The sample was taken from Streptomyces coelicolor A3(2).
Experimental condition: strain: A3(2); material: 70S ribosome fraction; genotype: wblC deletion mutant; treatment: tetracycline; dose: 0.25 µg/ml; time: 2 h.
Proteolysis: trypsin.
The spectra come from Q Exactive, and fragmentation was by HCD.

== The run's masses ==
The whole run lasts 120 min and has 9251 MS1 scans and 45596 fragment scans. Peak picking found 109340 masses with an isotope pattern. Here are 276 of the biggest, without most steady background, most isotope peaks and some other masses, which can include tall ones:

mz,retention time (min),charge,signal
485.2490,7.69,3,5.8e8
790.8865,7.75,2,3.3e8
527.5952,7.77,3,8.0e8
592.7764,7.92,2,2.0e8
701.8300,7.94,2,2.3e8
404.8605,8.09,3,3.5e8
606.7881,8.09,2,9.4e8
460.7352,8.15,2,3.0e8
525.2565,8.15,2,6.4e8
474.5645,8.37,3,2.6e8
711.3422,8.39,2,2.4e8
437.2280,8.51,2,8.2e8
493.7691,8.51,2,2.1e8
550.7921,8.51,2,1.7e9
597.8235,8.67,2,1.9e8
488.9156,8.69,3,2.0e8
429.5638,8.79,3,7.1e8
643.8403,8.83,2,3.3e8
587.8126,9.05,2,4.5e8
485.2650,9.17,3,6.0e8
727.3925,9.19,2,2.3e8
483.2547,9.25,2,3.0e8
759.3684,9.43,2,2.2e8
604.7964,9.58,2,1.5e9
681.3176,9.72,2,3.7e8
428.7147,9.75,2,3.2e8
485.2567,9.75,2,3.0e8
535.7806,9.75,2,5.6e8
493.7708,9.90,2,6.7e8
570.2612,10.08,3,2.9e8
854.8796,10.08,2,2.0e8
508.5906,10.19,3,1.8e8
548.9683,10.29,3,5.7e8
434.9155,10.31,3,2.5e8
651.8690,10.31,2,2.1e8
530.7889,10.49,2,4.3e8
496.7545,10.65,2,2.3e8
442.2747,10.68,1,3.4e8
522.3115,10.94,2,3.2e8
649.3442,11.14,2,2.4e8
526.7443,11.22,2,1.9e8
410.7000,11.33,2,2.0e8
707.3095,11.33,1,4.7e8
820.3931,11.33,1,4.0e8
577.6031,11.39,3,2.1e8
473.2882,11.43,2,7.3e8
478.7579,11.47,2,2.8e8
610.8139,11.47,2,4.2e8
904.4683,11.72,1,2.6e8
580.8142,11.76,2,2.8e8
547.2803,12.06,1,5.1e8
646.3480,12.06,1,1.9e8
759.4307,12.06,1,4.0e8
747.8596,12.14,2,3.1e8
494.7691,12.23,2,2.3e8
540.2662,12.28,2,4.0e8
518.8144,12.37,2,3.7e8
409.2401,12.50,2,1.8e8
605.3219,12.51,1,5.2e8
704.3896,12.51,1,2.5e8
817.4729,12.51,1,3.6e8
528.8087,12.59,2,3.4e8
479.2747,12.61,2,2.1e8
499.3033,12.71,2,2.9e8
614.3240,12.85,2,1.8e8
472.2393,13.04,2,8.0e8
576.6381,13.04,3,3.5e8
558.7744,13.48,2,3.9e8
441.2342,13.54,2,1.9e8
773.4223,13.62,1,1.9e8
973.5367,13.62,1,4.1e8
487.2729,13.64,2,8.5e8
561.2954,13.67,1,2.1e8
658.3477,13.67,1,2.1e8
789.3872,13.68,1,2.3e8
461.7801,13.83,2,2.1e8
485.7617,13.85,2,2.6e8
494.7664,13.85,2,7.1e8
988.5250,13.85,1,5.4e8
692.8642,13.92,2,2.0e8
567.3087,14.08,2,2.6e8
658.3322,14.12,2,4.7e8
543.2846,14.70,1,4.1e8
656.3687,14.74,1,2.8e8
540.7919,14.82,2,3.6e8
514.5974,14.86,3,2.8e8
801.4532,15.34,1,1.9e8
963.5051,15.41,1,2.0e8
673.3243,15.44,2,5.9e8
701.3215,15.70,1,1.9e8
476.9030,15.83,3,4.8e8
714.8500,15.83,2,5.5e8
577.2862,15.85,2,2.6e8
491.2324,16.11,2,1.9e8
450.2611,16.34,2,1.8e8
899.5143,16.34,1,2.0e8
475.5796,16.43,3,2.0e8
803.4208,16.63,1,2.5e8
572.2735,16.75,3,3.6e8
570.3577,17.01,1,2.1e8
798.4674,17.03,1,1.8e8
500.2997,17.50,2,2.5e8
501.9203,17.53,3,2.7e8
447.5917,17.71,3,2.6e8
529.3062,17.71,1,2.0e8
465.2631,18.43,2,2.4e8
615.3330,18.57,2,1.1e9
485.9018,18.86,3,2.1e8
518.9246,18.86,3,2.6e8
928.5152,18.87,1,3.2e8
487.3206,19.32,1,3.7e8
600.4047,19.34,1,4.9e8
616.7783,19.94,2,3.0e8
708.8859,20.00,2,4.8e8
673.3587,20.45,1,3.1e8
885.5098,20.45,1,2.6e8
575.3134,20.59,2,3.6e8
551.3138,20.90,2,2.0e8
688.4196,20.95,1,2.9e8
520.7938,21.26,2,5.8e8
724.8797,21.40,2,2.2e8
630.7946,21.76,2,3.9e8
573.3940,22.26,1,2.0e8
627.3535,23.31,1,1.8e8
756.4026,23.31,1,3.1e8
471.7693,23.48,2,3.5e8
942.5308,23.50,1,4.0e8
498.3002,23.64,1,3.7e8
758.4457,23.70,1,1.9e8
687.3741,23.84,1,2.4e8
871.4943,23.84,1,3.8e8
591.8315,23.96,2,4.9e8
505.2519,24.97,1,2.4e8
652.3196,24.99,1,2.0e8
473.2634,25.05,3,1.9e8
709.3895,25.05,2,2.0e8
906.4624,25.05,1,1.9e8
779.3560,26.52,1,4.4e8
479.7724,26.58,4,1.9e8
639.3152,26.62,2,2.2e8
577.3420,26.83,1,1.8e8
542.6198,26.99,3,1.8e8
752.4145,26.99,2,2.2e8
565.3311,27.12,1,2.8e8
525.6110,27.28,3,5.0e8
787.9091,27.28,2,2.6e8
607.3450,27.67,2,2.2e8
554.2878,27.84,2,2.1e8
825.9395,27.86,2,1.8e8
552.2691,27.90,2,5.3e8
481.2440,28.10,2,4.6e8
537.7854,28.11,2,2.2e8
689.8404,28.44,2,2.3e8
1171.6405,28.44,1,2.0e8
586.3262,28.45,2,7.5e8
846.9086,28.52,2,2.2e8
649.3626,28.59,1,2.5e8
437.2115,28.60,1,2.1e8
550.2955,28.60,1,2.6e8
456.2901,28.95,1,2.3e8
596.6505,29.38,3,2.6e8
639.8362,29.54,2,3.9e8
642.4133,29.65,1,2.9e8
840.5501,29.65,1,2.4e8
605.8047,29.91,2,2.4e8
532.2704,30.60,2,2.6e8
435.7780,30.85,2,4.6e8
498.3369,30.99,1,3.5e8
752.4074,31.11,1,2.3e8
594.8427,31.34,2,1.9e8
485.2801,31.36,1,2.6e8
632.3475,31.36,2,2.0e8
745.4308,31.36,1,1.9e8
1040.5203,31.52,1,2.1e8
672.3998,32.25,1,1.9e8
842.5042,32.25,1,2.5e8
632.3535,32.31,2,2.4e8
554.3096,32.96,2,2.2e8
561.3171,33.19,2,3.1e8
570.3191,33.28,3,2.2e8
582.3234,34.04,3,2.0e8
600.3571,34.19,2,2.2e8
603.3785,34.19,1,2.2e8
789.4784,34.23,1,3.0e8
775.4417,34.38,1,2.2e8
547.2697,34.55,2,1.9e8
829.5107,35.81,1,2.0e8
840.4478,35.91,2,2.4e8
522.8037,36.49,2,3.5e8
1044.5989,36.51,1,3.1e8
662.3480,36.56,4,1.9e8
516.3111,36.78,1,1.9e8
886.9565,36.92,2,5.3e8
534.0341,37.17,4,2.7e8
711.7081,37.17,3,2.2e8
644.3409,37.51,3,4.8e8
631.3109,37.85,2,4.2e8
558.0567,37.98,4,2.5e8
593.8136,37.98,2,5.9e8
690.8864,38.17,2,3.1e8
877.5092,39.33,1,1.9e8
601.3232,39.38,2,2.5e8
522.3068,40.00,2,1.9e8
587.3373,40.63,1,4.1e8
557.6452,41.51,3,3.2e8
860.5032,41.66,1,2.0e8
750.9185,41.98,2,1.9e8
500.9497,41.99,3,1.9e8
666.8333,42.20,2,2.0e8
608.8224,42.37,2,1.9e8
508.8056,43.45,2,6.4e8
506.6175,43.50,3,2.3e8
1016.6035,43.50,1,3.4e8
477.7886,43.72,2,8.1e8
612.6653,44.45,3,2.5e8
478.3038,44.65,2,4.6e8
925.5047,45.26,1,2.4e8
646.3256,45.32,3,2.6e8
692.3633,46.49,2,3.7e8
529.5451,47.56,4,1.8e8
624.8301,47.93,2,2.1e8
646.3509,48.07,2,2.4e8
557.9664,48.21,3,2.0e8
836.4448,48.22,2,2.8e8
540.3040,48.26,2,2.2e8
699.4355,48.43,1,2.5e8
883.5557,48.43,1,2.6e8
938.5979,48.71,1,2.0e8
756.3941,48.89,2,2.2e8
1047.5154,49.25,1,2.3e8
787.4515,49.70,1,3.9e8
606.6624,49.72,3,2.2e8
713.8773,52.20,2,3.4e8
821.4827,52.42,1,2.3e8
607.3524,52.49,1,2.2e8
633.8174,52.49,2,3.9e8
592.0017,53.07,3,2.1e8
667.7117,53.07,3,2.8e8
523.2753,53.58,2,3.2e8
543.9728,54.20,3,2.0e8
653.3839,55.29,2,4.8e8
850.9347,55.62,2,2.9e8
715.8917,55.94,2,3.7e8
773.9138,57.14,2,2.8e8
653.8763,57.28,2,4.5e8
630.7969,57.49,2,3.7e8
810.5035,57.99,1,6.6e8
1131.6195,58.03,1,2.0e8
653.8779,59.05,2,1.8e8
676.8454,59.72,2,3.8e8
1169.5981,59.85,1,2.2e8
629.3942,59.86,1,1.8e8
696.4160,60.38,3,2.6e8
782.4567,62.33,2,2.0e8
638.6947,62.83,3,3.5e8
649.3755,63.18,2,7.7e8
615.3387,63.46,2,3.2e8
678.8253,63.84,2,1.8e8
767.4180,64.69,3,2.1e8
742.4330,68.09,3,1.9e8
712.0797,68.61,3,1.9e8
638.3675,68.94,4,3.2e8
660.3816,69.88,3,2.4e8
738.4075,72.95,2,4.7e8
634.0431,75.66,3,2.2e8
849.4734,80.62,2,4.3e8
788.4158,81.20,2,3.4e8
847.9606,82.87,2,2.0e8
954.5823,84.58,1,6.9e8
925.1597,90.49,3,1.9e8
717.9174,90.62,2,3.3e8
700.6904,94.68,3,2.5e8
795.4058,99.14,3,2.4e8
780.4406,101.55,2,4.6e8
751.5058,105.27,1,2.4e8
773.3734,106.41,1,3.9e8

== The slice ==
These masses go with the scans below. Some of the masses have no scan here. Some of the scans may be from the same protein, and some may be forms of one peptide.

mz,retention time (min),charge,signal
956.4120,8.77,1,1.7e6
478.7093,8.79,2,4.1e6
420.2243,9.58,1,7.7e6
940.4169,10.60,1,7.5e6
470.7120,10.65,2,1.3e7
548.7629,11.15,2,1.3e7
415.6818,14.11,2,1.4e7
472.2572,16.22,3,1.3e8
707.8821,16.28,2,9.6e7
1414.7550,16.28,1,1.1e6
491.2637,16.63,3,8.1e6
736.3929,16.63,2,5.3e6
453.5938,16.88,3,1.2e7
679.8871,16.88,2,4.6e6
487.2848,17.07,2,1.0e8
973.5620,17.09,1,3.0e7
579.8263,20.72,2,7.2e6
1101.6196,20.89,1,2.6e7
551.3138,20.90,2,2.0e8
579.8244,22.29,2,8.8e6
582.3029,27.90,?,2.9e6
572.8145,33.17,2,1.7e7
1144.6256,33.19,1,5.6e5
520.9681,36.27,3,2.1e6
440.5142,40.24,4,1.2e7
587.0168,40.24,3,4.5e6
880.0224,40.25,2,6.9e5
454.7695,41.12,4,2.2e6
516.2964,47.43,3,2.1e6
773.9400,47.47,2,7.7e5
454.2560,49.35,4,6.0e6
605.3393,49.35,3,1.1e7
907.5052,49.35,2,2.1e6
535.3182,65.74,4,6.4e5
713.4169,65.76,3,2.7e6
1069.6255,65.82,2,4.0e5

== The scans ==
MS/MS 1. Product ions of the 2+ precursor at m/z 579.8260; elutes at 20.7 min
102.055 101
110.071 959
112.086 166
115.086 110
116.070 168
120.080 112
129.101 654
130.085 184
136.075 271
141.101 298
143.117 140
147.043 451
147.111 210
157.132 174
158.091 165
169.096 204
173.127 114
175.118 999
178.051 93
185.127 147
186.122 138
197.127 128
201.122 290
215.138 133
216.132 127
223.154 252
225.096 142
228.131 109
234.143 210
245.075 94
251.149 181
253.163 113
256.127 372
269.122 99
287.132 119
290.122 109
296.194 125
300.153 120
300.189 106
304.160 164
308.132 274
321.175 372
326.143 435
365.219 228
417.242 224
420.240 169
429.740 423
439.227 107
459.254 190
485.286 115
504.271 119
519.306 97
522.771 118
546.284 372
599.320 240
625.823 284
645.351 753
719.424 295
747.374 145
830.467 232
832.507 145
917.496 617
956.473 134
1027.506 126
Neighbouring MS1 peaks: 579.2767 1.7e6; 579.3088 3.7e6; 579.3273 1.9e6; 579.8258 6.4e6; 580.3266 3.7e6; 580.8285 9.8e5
Putative IDs:
* TSHITVVVSSK with an M+1 precursor [probable, 90%]
Assignments: 110.071 [imm H], 129.101 [y1-H2O+], 326.143 [b3+], 321.175 [y3+], 719.424 [y7+], 308.132 [b3-H2O+], 234.143 [y2+], 147.111 [y1+], 130.085 [y1-NH3+], 420.240 [y4+], 832.507 [y8+], 216.132 [y2-H2O+], 485.286 [y9++], 439.227 [b4+], 300.189 [internal TVV], 519.306 [y5+]

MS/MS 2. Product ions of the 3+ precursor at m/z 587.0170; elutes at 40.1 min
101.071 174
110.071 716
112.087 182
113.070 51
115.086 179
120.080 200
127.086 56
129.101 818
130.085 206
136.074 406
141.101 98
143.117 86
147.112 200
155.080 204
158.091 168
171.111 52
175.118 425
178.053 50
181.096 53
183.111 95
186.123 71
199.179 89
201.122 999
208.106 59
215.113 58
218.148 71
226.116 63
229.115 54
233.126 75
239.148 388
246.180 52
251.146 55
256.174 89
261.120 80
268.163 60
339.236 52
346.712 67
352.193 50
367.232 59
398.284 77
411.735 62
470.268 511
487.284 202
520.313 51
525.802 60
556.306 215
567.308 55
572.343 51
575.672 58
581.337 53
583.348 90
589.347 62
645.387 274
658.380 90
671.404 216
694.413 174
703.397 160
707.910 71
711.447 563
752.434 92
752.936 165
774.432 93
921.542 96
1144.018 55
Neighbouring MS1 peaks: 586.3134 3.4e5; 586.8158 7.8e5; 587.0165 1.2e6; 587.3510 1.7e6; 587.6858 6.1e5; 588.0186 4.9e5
Putative IDs:
* VRVDIHTARPGIVIGR [secure, 99%]
Assignments: 201.122 [internal DI-CO], 110.071 [imm H], 711.447 [y7+], 470.268 [b4+], 175.118 [y1+], 239.148 [b2-NH3+], 645.387 [y12++], 155.080 [internal PG], 120.080 [b2-NH3++], 112.087 [imm R-NH3], 694.413 [y7-NH3+], 158.091 [y1-NH3+], 752.936 [y14++ iso1], 752.434 [y14++], 658.380 [b12++], 583.348 [b5+], 256.174 [b2+], 143.117 [internal GI-CO], 707.910 [b13++], 268.163 [internal PGI], 367.232 [internal PGIV], 215.113 [y2-NH3+], 127.086 [internal PG-CO], 251.146 [internal IH], 229.115 [internal DI], 581.337 [prec-NH3+++], 171.111 [internal GI], 520.313 [y10++], 352.193 [b6-NH3++]

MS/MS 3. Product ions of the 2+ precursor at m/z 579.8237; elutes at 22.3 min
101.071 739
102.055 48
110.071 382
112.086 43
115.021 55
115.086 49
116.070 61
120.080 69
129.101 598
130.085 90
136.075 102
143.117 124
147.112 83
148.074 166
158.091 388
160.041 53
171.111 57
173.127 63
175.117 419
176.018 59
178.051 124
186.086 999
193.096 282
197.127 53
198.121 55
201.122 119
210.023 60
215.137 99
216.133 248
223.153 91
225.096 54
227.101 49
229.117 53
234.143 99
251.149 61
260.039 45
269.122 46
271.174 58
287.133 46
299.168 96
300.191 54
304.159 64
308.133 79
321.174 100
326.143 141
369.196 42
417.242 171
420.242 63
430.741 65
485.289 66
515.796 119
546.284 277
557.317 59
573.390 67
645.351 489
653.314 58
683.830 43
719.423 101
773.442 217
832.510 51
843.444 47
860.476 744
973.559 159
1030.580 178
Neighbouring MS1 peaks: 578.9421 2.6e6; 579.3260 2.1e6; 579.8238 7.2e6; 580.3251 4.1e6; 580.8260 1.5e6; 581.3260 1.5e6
Putative IDs:
* [+57.0215]-AGISKVEIER [probable, 90%]
Assignments: 186.086 [b2+], 860.476 [y7+], 101.071 [a1+], 645.351 [y5+], 175.117 [y1+], 158.091 [a2+], 546.284 [y4+], 216.133 [internal SK], 773.442 [y6+], 1030.580 [y9+], 417.242 [y3+], 973.559 [y8+], 143.117 [internal GI-CO], 201.122 [internal IS], 515.796 [y9++], 299.168 [b3+], 430.741 [y7++], 304.159 [y2+], 173.127 [internal IS-CO], 271.174 [a3+], 171.111 [internal GI], 198.121 [internal SK-H2O], 229.117 [internal VE], 102.055 [imm E], 843.444 [y7-NH3+], 287.133 [y2-NH3+], 112.086 [imm R-NH3]

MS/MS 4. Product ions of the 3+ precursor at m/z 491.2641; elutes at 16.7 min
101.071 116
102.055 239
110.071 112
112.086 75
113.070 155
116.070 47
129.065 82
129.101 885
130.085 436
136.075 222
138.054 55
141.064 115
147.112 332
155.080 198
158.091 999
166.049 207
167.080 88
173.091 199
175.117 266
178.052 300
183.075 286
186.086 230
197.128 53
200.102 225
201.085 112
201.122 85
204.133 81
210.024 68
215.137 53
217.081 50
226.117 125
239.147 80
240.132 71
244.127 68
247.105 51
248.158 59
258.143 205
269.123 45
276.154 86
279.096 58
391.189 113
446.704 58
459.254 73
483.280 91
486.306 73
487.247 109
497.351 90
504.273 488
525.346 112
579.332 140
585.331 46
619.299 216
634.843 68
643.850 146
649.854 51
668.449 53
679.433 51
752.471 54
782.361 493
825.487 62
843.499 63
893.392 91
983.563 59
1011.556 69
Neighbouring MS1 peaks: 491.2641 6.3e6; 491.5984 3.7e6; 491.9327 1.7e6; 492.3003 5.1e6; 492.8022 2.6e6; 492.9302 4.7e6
Putative IDs:
* [+57.0215]-GAEADKIRGQLEK [favoured, 70%]
Assignments: 158.091 [a2+], 129.101 [y1-H2O+], 130.085 [y1-NH3+], 147.112 [y1+], 102.055 [imm E], 186.086 [b2+], 258.143 [y2-H2O+], 643.850 [y11++], 579.332 [y10++], 101.071 [imm Q], 276.154 [y2+], 112.086 [imm R-NH3], 634.843 [y11-H2O++], 843.499 [y7+], 825.487 [y7-H2O+]

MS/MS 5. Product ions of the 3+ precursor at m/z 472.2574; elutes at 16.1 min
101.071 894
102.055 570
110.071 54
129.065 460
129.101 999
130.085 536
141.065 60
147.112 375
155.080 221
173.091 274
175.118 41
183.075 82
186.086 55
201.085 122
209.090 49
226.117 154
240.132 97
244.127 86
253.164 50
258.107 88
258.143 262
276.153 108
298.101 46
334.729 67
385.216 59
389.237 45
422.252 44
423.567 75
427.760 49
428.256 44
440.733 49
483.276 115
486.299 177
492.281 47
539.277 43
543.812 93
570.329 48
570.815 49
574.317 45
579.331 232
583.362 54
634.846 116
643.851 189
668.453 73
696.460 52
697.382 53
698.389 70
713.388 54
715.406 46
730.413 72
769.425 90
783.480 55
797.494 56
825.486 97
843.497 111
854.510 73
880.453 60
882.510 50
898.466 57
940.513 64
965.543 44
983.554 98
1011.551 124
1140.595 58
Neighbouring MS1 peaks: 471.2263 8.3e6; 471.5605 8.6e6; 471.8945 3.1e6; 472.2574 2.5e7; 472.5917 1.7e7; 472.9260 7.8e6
Putative IDs:
* GAEADKIRGQLEK [secure, 99%]
Assignments: 129.101 [y1-H2O+], 101.071 [a2+], 102.055 [imm E], 130.085 [y1-NH3+], 129.065 [b2+], 147.112 [y1+], 173.091 [internal AE-CO], 258.143 [y2-H2O+], 579.331 [y10++], 643.851 [y11++], 486.299 [y8++], 201.085 [internal AE], 634.846 [y11-H2O++], 843.497 [y7+], 276.153 [y2+], 825.486 [y7-H2O+], 543.812 [y9++], 258.107 [b3+], 244.127 [internal DK], 183.075 [internal AE-H2O], 730.413 [y6+], 880.453 [b9-H2O+], 898.466 [b9+], 186.086 [internal GQ], 713.388 [y6-NH3+], 570.815 [y10-NH3++], 440.733 [b9-H2O++], 570.329 [y10-H2O++], 389.237 [y3+], 574.317 [y5+], 422.252 [y7++]

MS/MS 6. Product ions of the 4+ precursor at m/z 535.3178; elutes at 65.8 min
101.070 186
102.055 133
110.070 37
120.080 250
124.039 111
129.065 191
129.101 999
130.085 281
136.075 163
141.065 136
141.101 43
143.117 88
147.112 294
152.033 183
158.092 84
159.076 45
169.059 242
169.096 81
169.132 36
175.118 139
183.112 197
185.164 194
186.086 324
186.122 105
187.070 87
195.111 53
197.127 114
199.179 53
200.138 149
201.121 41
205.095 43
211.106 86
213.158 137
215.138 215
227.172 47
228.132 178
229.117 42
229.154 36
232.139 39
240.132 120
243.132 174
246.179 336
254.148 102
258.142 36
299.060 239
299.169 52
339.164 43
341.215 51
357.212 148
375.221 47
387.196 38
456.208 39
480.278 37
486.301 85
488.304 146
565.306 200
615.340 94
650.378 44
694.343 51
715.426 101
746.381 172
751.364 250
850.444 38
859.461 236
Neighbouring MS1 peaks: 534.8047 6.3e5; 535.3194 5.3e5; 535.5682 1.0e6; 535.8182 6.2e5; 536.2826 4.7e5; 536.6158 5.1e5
Putative IDs:
* GQLEKLTGKQVQLNILEVK [probable, 90%]
Assignments: 129.101 [y1-H2O+], 246.179 [y2+], 186.086 [b2+], 147.112 [y1+], 130.085 [y1-NH3+], 169.059 [b2-NH3+], 101.070 [imm Q], 357.212 [y3-H2O+], 488.304 [y4+], 102.055 [imm E], 715.426 [y6+], 158.092 [a2+], 299.169 [b3+], 341.215 [internal VQL], 375.221 [y3+], 229.154 [y2-NH3+]

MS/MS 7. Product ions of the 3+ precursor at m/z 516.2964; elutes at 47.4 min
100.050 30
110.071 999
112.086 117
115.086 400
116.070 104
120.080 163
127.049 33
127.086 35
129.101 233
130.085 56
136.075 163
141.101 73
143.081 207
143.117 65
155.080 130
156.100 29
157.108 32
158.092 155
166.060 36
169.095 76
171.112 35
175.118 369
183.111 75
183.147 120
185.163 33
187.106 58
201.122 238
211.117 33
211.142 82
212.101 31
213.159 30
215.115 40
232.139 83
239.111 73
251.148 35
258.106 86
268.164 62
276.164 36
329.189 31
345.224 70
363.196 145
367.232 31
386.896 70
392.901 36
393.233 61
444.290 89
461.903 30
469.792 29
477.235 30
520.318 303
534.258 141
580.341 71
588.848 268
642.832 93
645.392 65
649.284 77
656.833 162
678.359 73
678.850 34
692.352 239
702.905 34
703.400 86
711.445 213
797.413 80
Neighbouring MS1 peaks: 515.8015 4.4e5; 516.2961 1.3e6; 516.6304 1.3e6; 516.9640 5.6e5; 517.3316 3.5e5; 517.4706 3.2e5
Relative to scan 2, the neutral mass is about 212.16 Da lighter. The peaks in common include scan 2's y1+, y7+, y10++ and y12++. Shifted by that mass: that scan's b4+ to 258.106 (b2+ here).
Putative IDs:
* [+43.0058]-VDIHTARPGIVIGR [probable, 85%]
Assignments: 110.071 [imm H], 115.086 [a1+], 175.118 [y1+], 520.318 [y10++], 588.848 [y11++], 711.445 [y7+], 143.081 [b1+], 158.092 [y1-NH3+], 155.080 [internal PG], 112.086 [imm R-NH3], 444.290 [y4+], 258.106 [b2+], 232.139 [y2+], 239.111 [internal HT], 580.341 [y11-NH3++], 345.224 [y3+], 645.392 [y12++], 143.117 [internal GI-CO], 268.164 [internal PGI], 215.115 [y2-NH3+], 392.901 [y11+++], 171.112 [internal GI], 127.086 [internal PG-CO], 251.148 [internal IH], 702.905 [y13++], 185.163 [internal IV-CO], 211.117 [internal HT-CO], 157.108 [y1-H2O+], 367.232 [internal PGIV], 329.189 [internal TAR], 213.159 [internal IV], 469.792 [y9++]

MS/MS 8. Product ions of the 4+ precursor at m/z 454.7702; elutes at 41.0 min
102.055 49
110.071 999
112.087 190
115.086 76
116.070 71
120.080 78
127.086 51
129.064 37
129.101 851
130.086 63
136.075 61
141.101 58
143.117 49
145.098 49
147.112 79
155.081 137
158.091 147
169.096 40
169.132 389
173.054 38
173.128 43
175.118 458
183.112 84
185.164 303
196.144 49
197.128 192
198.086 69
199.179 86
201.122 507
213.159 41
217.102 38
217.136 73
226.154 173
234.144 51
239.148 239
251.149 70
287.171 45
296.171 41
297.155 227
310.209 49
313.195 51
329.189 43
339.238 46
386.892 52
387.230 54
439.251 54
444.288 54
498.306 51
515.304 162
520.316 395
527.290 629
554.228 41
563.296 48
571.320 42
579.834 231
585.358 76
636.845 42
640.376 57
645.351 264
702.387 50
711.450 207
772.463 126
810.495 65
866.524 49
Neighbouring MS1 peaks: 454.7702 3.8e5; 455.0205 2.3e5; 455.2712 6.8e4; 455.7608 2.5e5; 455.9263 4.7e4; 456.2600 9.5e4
Putative IDs:
* [+57.0215]-VRVDIHTARPGIVIGR [uncertain, 40%]
Assignments: 110.071 [imm H], 129.101 [a1+], 527.290 [b4+], 175.118 [y1+], 520.316 [y10++], 185.164 [internal IV-CO], 579.834 [y11-H2O++], 711.450 [y7+], 112.087 [imm R-NH3], 158.091 [y1-NH3+], 155.081 [internal PG], 251.149 [internal IH], 640.376 [b5+], 444.288 [y4+], 127.086 [internal PG-CO], 313.195 [b2+], 329.189 [internal TAR], 213.159 [internal IV], 296.171 [b2-NH3+]

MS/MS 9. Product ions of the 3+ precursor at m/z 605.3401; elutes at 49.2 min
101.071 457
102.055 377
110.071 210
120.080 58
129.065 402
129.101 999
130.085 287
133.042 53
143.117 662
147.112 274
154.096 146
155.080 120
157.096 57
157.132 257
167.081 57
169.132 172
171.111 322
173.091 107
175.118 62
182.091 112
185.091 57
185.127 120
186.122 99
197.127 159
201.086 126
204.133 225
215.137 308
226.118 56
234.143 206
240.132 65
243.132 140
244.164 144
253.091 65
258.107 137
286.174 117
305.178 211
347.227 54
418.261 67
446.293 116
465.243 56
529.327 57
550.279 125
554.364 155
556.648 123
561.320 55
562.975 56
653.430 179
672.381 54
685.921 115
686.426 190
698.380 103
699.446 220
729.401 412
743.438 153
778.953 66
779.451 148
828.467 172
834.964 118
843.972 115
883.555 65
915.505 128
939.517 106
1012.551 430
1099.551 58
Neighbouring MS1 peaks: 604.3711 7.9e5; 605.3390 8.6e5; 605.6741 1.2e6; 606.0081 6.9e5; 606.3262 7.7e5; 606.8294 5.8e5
Relative to scan 5, this peptide measures about 399.25 Da heavier. Recurring here: scan 5's b2+, b3+ and y1+. Shifted by that mass, divided by the ion's charge: scan 5's y8++ to 685.921 (y12++ here), y9++ to 743.438 (y13++ here), y10++ to 778.953 (y14++ here).
Putative IDs:
* GAEADKIRGQLEKLTGK [secure, 99%]
Assignments: 129.101 [y1-H2O+], 101.071 [a2+], 129.065 [b2+], 102.055 [imm E], 130.085 [y1-NH3+], 147.112 [y1+], 204.133 [y2+], 305.178 [y3+], 686.426 [y12++ iso1], 743.438 [y13++], 258.107 [b3+], 834.964 [y15-NH3++], 685.921 [y12++], 186.122 [y2-H2O+], 418.261 [y4+], 778.953 [y14++], 529.327 [y5-NH3+]

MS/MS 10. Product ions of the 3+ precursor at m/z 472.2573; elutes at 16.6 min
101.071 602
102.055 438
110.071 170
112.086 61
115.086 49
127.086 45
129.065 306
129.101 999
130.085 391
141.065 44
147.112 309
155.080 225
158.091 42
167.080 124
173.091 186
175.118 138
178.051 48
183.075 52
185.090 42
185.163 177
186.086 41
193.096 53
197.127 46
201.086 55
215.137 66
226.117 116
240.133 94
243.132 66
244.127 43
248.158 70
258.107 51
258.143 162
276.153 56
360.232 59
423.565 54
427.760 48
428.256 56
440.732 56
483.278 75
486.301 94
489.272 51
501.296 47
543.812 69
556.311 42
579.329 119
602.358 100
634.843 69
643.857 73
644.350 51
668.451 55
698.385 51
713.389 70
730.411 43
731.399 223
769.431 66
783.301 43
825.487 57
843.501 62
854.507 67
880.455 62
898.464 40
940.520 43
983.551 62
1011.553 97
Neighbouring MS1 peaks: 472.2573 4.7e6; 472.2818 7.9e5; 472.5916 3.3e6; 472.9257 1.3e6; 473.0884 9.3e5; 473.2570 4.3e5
Same precursor as scan 5. Recurring here: that scan's y1+, y2+, y6+, y7+, y8++, y9++, y10++ and y11++.
Putative IDs:
* GAEADKIRGQLEK [secure, 99%]
Assignments: 129.101 [y1-H2O+], 101.071 [a2+], 102.055 [imm E], 130.085 [y1-NH3+], 147.112 [y1+], 129.065 [b2+], 258.143 [y2-H2O+], 579.329 [y10++], 486.301 [y8++], 643.857 [y11++], 713.389 [y6-NH3+], 543.812 [y9++], 634.843 [y11-H2O++], 843.501 [y7+], 880.455 [b9-H2O+], 112.086 [imm R-NH3], 825.487 [y7-H2O+], 276.153 [y2+], 440.732 [b9-H2O++], 258.107 [b3+], 730.411 [y6+], 556.311 [y5-H2O+], 898.464 [b9+]

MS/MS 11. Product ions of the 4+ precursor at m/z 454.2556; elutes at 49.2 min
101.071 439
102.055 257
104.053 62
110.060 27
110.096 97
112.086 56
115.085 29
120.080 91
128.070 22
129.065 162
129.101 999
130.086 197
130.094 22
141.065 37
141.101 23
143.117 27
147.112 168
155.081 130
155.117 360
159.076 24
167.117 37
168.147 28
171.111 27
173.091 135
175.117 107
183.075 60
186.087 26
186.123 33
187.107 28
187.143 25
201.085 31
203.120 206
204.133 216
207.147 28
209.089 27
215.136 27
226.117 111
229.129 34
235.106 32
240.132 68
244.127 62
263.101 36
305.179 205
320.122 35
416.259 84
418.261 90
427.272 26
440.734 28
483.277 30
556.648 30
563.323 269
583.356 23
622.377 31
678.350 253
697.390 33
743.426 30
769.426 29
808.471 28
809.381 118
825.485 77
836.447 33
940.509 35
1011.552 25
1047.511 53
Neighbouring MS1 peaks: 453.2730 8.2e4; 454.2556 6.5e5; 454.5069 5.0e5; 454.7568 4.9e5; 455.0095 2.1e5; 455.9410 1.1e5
The same neutral mass as scan 9, in a different charge state and at about the same time. Recurring here: that scan's b2+, y1+, y2+, y3+, y4+ and y13++.
Putative IDs:
* GAEADKIRGQLEKLTGK [probable, 90%]
Assignments: 129.101 [y1-H2O+], 101.071 [a2+], 102.055 [imm E], 204.133 [y2+], 305.179 [y3+], 130.086 [y1-NH3+], 147.112 [y1+], 129.065 [b2+], 418.261 [y4+], 112.086 [imm R-NH3], 186.123 [y2-H2O+], 743.426 [y13++], 187.107 [y2-NH3+], 440.734 [b9-H2O++]

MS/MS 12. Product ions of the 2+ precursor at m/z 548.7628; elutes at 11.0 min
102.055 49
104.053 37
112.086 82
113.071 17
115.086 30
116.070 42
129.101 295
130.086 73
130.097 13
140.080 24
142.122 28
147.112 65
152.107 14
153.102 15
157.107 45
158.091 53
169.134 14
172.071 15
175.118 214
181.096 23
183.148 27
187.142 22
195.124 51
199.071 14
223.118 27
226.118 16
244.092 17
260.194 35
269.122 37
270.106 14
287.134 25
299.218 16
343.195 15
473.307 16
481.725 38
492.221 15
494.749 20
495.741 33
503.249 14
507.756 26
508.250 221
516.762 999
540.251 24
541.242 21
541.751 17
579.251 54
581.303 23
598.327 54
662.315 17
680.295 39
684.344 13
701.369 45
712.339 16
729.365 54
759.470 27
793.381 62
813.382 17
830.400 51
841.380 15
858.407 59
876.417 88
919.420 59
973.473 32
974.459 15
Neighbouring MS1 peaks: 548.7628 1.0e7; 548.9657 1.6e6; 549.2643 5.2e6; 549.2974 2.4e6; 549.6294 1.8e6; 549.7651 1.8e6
Putative IDs:
* RM[+15.9949]LTSGMER [probable, 90%]
Assignments: 516.762 [prec-CH4SO++], 175.118 [y1+], 876.417 [y8-CH4SO+], 112.086 [imm R-NH3], 793.381 [y7+], 858.407 [b8-CH4SO+], 729.365 [b7-CH4SO+], 598.327 [b6-CH4SO+], 579.251 [y5+], 158.091 [y1-NH3+], 102.055 [imm E], 157.107 [y1-H2O+], 680.295 [y6+], 104.053 [imm M], 287.134 [y2-NH3+], 540.251 [prec-NH3++], 662.315 [b6+], 492.221 [y4+]

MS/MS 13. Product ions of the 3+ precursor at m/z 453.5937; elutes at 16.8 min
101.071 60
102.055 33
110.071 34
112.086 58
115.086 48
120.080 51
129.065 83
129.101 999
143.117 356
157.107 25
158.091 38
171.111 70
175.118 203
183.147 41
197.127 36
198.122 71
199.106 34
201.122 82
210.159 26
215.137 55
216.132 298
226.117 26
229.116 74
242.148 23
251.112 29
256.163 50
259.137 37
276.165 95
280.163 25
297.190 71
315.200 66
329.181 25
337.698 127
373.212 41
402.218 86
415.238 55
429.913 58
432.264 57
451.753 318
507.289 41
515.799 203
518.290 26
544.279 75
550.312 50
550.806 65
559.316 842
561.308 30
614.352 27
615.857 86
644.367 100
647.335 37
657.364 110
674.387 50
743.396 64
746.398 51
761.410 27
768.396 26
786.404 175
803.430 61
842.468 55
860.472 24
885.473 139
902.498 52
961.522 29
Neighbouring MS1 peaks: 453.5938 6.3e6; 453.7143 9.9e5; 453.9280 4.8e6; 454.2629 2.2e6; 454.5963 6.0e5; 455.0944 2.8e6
Putative IDs:
* AGISKVEIERTR [secure, 99%]
Assignments: 559.316 [y9++], 143.117 [internal GI-CO], 451.753 [y7++], 216.132 [internal SK], 175.118 [y1+], 515.799 [y8++], 786.404 [y6-NH3+], 885.473 [y7-NH3+], 337.698 [y5++], 657.364 [y5-NH3+], 644.367 [y11++], 276.165 [y2+], 615.857 [y10++], 402.218 [y6++], 129.065 [b2+], 201.122 [internal IS], 544.279 [y4-NH3+], 229.116 [internal VE], 297.190 [internal SKV-H2O], 198.122 [internal SK-H2O], 171.111 [internal GI], 315.200 [internal SKV], 550.806 [y9-NH3++], 803.430 [y6+], 101.071 [a2+], 429.913 [y11+++], 112.086 [imm R-NH3], 432.264 [y3+], 415.238 [y3-NH3+], 902.498 [y7+], 674.387 [y5+], 550.312 [y9-H2O++], 507.289 [y8-NH3++], 373.212 [y9+++], 158.091 [y1-NH3+], 259.137 [y2-NH3+], 102.055 [imm E], 561.308 [y4+], 157.107 [y1-H2O+], 329.181 [b4+], 242.148 [b3+]

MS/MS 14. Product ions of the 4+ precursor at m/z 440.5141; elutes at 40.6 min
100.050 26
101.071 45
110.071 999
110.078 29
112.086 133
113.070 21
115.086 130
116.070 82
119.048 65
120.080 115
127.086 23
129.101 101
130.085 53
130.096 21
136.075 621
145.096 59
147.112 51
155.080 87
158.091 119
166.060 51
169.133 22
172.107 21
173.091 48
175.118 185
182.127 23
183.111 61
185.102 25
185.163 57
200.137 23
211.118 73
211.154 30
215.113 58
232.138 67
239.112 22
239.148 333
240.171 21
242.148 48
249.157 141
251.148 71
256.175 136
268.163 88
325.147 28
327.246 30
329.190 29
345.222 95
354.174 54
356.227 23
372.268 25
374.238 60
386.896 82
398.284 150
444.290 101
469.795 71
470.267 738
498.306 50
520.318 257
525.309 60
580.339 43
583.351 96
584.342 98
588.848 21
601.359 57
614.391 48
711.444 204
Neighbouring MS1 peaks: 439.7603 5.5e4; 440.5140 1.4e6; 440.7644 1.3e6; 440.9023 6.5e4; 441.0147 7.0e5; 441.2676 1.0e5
The same neutral mass as scan 2, in a different charge state. Recurring here: that scan's b2+, b4+, b5+, y1+, y7+ and y10++.
Putative IDs:
* VRVDIHTARPGIVIGR [secure, 99%]
Assignments: 110.071 [imm H], 470.267 [b4+], 239.148 [b2-NH3+], 520.318 [y10++], 711.444 [y7+], 175.118 [y1+], 256.175 [b2+], 112.086 [imm R-NH3], 158.091 [y1-NH3+], 120.080 [b2-NH3++], 444.290 [y4+], 583.351 [b5+], 345.222 [y3+], 268.163 [internal PGI], 155.080 [internal PG], 211.118 [internal HT-CO], 251.148 [internal IH], 469.795 [y9++], 232.138 [y2+], 145.096 [internal TA-CO], 215.113 [y2-NH3+], 614.391 [y6+], 173.091 [internal TA], 580.339 [y11-NH3++], 327.246 [a3+], 329.190 [internal TAR], 127.086 [internal PG-CO], 356.227 [y7++], 239.112 [internal HT], 588.848 [y11++]

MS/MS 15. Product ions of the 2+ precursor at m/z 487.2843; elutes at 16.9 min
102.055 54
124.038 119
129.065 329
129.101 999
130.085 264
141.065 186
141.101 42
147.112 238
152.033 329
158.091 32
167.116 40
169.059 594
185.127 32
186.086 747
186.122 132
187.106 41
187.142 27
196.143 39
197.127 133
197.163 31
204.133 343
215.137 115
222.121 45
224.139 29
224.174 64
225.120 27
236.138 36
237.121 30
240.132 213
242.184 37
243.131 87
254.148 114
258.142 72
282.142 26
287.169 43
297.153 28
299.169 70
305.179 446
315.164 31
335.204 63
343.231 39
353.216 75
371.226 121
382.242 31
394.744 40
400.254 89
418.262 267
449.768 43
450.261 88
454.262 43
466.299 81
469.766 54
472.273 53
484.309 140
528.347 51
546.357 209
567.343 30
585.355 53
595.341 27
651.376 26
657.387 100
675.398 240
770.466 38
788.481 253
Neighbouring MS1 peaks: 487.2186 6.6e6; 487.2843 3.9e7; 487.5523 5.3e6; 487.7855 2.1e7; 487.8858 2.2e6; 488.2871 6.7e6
Compared with scan 11, this peptide measures about 840.44 Da lighter. The peaks in common include that scan's y1+, y2+, y3+ and y4+.
Putative IDs:
* GQLEKLTGK [secure, 99%]
Assignments: 129.101 [y1-H2O+], 186.086 [b2+], 169.059 [b2-NH3+], 305.179 [y3+], 204.133 [y2+], 418.262 [y4+], 130.085 [y1-NH3+], 788.481 [y7+], 675.398 [y6+], 147.112 [y1+], 240.132 [internal EK-H2O], 546.357 [y5+], 484.309 [internal LEKL], 197.127 [internal LT-H2O], 186.122 [y2-H2O+], 371.226 [internal LEK], 215.137 [internal LT], 657.387 [y6-H2O+], 400.254 [y4-H2O+], 450.261 [y8-NH3++], 243.131 [internal LE], 353.216 [internal LEK-H2O], 258.142 [internal EK], 299.169 [b3+], 102.055 [imm E], 472.273 [internal EKLT], 528.347 [y5-H2O+], 449.768 [y8-H2O++], 287.169 [y3-H2O+], 187.106 [y2-NH3+], 394.744 [y7++], 343.231 [internal KLT], 770.466 [y7-H2O+], 242.184 [internal KL], 158.091 [a2+], 225.120 [internal LE-H2O], 187.142 [internal LT-CO], 282.142 [b3-NH3+], 651.376 [b6-H2O+]

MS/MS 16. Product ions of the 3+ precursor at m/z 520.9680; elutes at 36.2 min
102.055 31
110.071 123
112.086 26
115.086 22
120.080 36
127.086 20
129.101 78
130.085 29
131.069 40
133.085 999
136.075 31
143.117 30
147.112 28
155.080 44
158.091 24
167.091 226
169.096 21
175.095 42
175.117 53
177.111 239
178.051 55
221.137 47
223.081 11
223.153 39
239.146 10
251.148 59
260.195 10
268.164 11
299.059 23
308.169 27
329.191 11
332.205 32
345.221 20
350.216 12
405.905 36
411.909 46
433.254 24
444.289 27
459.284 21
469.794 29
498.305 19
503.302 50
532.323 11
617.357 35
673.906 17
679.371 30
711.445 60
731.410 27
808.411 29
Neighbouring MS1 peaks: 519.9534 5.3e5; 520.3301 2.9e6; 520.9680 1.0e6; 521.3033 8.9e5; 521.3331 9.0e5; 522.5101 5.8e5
Putative IDs:
* VDIH[+57.0215]TARPGIVIGR [outside chance, 35%]
Assignments: 110.071 [imm H], 711.445 [y7+], 175.117 [y1+], 411.909 [y11+++], 617.357 [y11++], 469.794 [y9++], 444.289 [y4+], 731.410 [y13++], 112.086 [imm R-NH3], 158.091 [y1-NH3+], 345.221 [y3+]

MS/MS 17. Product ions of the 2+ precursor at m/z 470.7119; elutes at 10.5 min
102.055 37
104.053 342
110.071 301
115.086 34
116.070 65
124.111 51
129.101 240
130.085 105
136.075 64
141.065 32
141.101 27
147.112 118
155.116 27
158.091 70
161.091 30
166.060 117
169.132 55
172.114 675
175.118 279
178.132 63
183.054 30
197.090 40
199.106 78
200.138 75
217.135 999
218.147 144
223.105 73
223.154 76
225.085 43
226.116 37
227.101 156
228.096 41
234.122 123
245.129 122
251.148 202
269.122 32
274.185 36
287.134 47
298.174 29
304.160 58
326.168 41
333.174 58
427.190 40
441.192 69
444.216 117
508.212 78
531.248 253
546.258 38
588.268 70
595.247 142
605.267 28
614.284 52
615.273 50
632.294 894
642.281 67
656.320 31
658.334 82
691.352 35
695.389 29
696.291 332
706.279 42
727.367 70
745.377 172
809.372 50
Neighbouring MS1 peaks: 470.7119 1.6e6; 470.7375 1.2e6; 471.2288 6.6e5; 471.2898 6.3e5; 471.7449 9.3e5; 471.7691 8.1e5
Putative IDs:
* MLTSGM[+15.9949]ER [secure, 99%]
Assignments: 217.135 [a2+], 632.294 [y6-CH4SO+], 104.053 [imm M], 696.291 [y6+], 175.118 [y1+], 531.248 [y5-CH4SO+], 745.377 [y7-CH4SO+], 595.247 [y5+], 245.129 [b2+], 444.216 [y4-CH4SO+], 508.212 [y4+], 158.091 [y1-NH3+], 304.160 [y2+], 809.372 [y7+], 287.134 [y2-NH3+], 102.055 [imm E]

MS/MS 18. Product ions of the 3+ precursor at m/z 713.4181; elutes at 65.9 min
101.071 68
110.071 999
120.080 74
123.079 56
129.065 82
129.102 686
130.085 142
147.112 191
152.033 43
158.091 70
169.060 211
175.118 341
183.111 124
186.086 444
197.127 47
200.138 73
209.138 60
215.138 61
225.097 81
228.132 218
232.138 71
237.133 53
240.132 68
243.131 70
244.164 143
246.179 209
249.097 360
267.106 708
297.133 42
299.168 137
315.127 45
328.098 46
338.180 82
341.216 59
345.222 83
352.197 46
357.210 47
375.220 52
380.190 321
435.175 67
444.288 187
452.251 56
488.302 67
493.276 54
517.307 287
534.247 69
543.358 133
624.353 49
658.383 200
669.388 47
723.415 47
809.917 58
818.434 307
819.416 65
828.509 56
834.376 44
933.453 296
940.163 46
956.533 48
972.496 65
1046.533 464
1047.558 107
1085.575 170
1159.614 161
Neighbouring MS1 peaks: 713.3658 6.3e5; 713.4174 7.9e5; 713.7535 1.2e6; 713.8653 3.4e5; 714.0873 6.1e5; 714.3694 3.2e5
Same neutral mass as scan 6, at another charge and at about the same time. Recurring here: that scan's b2+, b3+, y1+, y2+, y3+ and y4+.
Putative IDs:
* GQLEKLTGKQVQLNILEVK [probable, 90%]
Assignments: 129.102 [y1-H2O+], 186.086 [b2+], 169.060 [b2-NH3+], 246.179 [y2+], 147.112 [y1+], 130.085 [y1-NH3+], 299.168 [b3+], 158.091 [a2+], 101.071 [imm Q], 488.302 [y4+], 828.509 [y7+], 375.220 [y3+], 669.388 [b6+], 357.210 [y3-H2O+]

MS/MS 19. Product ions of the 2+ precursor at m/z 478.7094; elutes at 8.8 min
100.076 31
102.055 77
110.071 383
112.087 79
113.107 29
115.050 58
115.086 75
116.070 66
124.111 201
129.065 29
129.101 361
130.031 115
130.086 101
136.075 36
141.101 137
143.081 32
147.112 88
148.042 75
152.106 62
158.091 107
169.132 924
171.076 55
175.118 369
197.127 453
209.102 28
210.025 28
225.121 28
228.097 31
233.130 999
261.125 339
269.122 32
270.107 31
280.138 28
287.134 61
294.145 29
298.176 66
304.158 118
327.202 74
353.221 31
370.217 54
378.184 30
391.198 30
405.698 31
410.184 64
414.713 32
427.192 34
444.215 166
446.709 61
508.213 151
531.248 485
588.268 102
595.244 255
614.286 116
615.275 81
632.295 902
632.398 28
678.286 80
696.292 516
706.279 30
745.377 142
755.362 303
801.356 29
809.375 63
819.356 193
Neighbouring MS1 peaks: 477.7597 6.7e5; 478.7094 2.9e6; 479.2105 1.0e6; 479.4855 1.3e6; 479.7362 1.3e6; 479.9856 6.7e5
Against scan 17, the neutral mass is about 16.00 Da heavier. Recurring here: that scan's y1+, y2+, y4+, y5+, y6+ and y7+. Moved by the same mass: scan 17's b2+ to 261.125.
Putative IDs:
* M[+15.9949]LTSGM[+15.9949]ER [secure, 99%]
Assignments: 233.130 [a2+], 632.295 [y6-CH4SO+], 696.292 [y6+], 531.248 [y5-CH4SO+], 197.127 [b2-CH4SO+], 175.118 [y1+], 261.125 [b2+], 595.244 [y5+], 444.215 [y4-CH4SO+], 508.213 [y4+], 745.377 [y7-CH4SO+], 304.158 [y2+], 158.091 [y1-NH3+], 678.286 [y6-H2O+], 112.087 [imm R-NH3], 102.055 [imm E], 298.176 [b3-CH4SO+], 809.375 [y7+], 446.709 [prec-CH4SO++], 287.134 [y2-NH3+]

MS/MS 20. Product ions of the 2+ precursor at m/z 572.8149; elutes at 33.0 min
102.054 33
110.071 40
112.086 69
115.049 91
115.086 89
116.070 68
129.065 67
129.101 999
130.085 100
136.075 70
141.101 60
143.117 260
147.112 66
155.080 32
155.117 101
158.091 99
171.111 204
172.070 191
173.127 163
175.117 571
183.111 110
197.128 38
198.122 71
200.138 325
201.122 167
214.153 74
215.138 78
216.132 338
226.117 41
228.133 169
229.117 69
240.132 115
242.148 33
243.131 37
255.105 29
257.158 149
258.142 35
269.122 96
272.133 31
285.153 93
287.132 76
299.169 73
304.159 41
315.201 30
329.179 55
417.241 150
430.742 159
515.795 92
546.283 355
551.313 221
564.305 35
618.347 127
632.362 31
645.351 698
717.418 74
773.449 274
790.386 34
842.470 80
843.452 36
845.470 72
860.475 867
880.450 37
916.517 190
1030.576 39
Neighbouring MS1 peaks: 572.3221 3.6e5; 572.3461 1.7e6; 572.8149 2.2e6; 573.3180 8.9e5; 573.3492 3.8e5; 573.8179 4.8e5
Relative to scan 3, the neutral mass is about 14.02 Da lighter. Recurring here: that scan's y3+, y4+, y5+, y6+, y7+, y7++, y9+ and y9++. Shifted by that mass: scan 3's b2+ to 172.070, b3+ to 285.153.
Putative IDs:
* [+43.0058]-AGISKVEIER [probable, 90%]
Assignments: 860.475 [y7+], 645.351 [y5+], 175.117 [y1+], 546.283 [y4+], 216.132 [internal SK], 773.449 [y6+], 143.117 [internal GI-CO], 171.111 [internal GI], 172.070 [b2+], 201.122 [internal IS], 173.127 [internal IS-CO], 430.742 [y7++], 417.241 [y3+], 257.158 [a3+], 240.132 [internal GIS-H2O], 183.111 [internal IS-H2O], 158.091 [y1-NH3+], 285.153 [b3+], 515.795 [y9++], 115.049 [b1+], 842.470 [y7-H2O+], 215.138 [internal EI-CO], 287.132 [y2-NH3+], 198.122 [internal SK-H2O], 229.117 [internal VE], 112.086 [imm R-NH3], 304.159 [y2+], 1030.576 [y9+], 243.131 [internal EI], 843.452 [y7-NH3+], 258.142 [internal GIS], 564.305 [prec-NH3++], 102.054 [imm E], 315.201 [internal SKV]

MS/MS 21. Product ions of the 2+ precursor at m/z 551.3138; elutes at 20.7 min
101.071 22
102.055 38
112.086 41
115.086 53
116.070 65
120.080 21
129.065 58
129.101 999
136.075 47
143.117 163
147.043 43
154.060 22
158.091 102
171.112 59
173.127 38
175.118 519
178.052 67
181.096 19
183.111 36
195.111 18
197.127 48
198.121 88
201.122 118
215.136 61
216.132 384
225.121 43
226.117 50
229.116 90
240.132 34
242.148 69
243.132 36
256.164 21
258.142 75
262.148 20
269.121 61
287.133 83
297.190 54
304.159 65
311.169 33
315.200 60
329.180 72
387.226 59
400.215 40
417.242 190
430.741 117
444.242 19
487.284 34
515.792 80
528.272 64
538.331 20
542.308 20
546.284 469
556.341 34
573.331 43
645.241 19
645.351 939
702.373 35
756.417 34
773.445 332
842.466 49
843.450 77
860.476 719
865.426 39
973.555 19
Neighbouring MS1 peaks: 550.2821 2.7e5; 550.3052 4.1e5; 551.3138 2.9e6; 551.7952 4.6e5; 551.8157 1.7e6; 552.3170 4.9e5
Against scan 3, this peptide measures about 57.02 Da lighter. Recurring here: that scan's y3+, y4+, y5+, y6+, y7+, y7++, y8+ and y9++. Moved by the same mass: scan 3's b2+ to 129.065, b3+ to 242.148.
Putative IDs:
* AGISKVEIER [secure, 99%]
Assignments: 645.351 [y5+], 860.476 [y7+], 175.118 [y1+], 546.284 [y4+], 216.132 [internal SK], 773.445 [y6+], 417.242 [y3+], 143.117 [internal GI-CO], 201.122 [internal IS], 430.741 [y7++], 158.091 [y1-NH3+], 229.116 [internal VE], 198.121 [internal SK-H2O], 287.133 [y2-NH3+], 515.792 [y9++], 843.450 [y7-NH3+], 258.142 [internal GIS], 329.180 [b4+], 242.148 [b3+], 304.159 [y2+], 528.272 [y4-H2O+], 215.136 [internal EI-CO], 315.200 [internal SKV], 171.112 [internal GI], 387.226 [y6++], 129.065 [b2+], 297.190 [internal SKV-H2O], 842.466 [y7-H2O+], 225.121 [internal EI-H2O], 112.086 [imm R-NH3], 400.215 [y3-NH3+], 173.127 [internal IS-CO], 102.055 [imm E], 183.111 [internal IS-H2O], 243.132 [internal EI], 756.417 [y6-NH3+], 240.132 [internal GIS-H2O], 487.284 [y8++], 556.341 [b6+], 311.169 [b4-H2O+], 101.071 [a2+], 542.308 [prec-H2O++], 538.331 [b6-H2O+], 973.555 [y8+], 444.242 [internal SKVE]

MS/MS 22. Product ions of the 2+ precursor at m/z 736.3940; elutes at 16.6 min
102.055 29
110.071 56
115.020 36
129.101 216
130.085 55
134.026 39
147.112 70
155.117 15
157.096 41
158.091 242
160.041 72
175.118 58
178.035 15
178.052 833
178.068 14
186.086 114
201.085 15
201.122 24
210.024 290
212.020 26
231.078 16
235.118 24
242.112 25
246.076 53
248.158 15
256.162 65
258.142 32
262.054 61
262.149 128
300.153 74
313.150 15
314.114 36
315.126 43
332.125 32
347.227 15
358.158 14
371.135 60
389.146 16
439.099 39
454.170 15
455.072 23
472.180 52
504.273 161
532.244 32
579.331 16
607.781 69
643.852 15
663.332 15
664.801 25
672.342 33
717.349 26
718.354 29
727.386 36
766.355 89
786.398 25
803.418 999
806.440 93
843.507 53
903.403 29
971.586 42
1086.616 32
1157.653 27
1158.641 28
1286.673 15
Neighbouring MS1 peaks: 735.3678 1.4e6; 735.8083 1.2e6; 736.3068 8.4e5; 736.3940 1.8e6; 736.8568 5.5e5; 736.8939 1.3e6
Against scan 5, this peptide measures about 57.02 Da heavier. The peaks in common include that scan's y1+, y7+, y10++ and y11++. Moved by the same mass: that scan's b2+ to 186.086, b3+ to 315.126.
Putative IDs:
* [+57.0215]-GAEADKIRGQLEK [favoured, 70%]
Assignments: 158.091 [a2+], 129.101 [y1-H2O+], 186.086 [b2+], 147.112 [y1+], 130.085 [y1-NH3+], 843.507 [y7+], 315.126 [b3+], 971.586 [y8+], 727.386 [prec-H2O++], 1086.616 [y9+], 258.142 [y2-H2O+], 102.055 [imm E], 1157.653 [y10+], 579.331 [y10++], 643.852 [y11++], 663.332 [b12++]

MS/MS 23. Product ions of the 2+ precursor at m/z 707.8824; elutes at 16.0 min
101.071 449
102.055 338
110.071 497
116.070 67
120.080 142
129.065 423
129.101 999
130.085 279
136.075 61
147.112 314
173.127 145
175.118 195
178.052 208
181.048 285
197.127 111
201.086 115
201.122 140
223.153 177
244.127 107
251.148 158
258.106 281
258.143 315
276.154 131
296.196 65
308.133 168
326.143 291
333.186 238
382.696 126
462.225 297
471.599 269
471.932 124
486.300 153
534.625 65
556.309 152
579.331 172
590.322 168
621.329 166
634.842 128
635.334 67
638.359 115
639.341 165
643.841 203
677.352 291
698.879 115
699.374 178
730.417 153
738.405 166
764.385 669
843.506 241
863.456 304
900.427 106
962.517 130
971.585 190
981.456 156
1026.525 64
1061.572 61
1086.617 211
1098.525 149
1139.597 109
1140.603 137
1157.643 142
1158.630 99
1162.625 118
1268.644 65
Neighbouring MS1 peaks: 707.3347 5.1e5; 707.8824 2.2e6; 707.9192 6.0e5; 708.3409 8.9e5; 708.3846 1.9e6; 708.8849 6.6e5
Same neutral mass as scan 5, at another charge and at about the same time. Recurring here: scan 5's b2+, b3+, y1+, y2+, y6+, y7+, y8++ and y10++.
Putative IDs:
* GAEADKIRGQLEK [secure, 99%]
Assignments: 129.101 [y1-H2O+], 101.071 [a2+], 129.065 [b2+], 102.055 [imm E], 258.143 [y2-H2O+], 147.112 [y1+], 258.106 [b3+], 130.085 [y1-NH3+], 843.506 [y7+], 1086.617 [y9+], 971.585 [y8+], 699.374 [prec-NH3++], 579.331 [y10++], 486.300 [y8++], 730.417 [y6+], 556.309 [y5-H2O+], 1157.643 [y10+], 1140.603 [b11+ iso1], 276.154 [y2+], 634.842 [y11-H2O++], 698.879 [prec-H2O++], 1139.597 [b11+], 635.334 [y11-NH3++], 1268.644 [b12+], 1026.525 [b10+]

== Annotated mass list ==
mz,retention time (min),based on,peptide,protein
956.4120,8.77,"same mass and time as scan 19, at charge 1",M[+15.9949]LTSGM[+15.9949]ER,rpsC
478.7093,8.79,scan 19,M[+15.9949]LTSGM[+15.9949]ER,rpsC
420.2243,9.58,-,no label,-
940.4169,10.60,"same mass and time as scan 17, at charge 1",MLTSGM[+15.9949]ER,rpsC
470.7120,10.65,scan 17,MLTSGM[+15.9949]ER,rpsC
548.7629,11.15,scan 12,RM[+15.9949]LTSGMER,rpsC
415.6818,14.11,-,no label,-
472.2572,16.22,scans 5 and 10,GAEADKIRGQLEK,rpsC
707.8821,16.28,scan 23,GAEADKIRGQLEK,rpsC
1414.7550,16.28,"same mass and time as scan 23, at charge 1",GAEADKIRGQLEK,rpsC
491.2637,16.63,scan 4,[+57.0215]-GAEADKIRGQLEK (uncertain),"rpsC, if the peptide is right"
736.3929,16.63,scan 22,[+57.0215]-GAEADKIRGQLEK (uncertain),"rpsC, if the peptide is right"
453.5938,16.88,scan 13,AGISKVEIERTR,rpsC
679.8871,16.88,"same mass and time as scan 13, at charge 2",AGISKVEIERTR,rpsC
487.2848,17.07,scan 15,GQLEKLTGK,rpsC
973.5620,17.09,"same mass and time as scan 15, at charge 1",GQLEKLTGK,rpsC
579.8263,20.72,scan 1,TSHITVVVSSK with an M+1 precursor,rplV
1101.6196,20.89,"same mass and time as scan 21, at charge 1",AGISKVEIER,rpsC
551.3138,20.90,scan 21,AGISKVEIER,rpsC
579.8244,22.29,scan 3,[+57.0215]-AGISKVEIER,rpsC
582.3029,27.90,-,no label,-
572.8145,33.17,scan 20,[+43.0058]-AGISKVEIER,rpsC
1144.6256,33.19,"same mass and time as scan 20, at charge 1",[+43.0058]-AGISKVEIER,rpsC
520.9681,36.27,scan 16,VDIH[+57.0215]TARPGIVIGR (only a guess),"rpsC, if the peptide is right"
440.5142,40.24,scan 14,VRVDIHTARPGIVIGR,rpsC
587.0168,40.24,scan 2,VRVDIHTARPGIVIGR,rpsC
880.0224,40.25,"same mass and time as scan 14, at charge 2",VRVDIHTARPGIVIGR,rpsC
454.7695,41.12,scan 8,[+57.0215]-VRVDIHTARPGIVIGR (only a guess),"rpsC, if the peptide is right"
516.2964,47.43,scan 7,[+43.0058]-VDIHTARPGIVIGR,rpsC
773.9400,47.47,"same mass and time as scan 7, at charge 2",[+43.0058]-VDIHTARPGIVIGR,rpsC
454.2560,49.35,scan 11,GAEADKIRGQLEKLTGK,rpsC
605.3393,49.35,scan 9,GAEADKIRGQLEKLTGK,rpsC
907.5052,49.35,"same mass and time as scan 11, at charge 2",GAEADKIRGQLEKLTGK,rpsC
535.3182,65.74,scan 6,GQLEKLTGKQVQLNILEVK,rpsC
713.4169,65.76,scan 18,GQLEKLTGKQVQLNILEVK,rpsC
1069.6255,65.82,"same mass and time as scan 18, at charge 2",GQLEKLTGKQVQLNILEVK,rpsC

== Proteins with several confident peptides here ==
- Scans 2, 3, 5, 6, 7, 9, 10, 11, 12, 13, 14, 15, 17, 18, 19, 20, 21 and 23: 10 peptides of Small ribosomal subunit protein uS3 (rpsC, Q9L0D4). These scans cover residues 40-60, 63-78 and 80-106 of its 277 residues. Scans 4, 8, 16 and 22 may belong here too.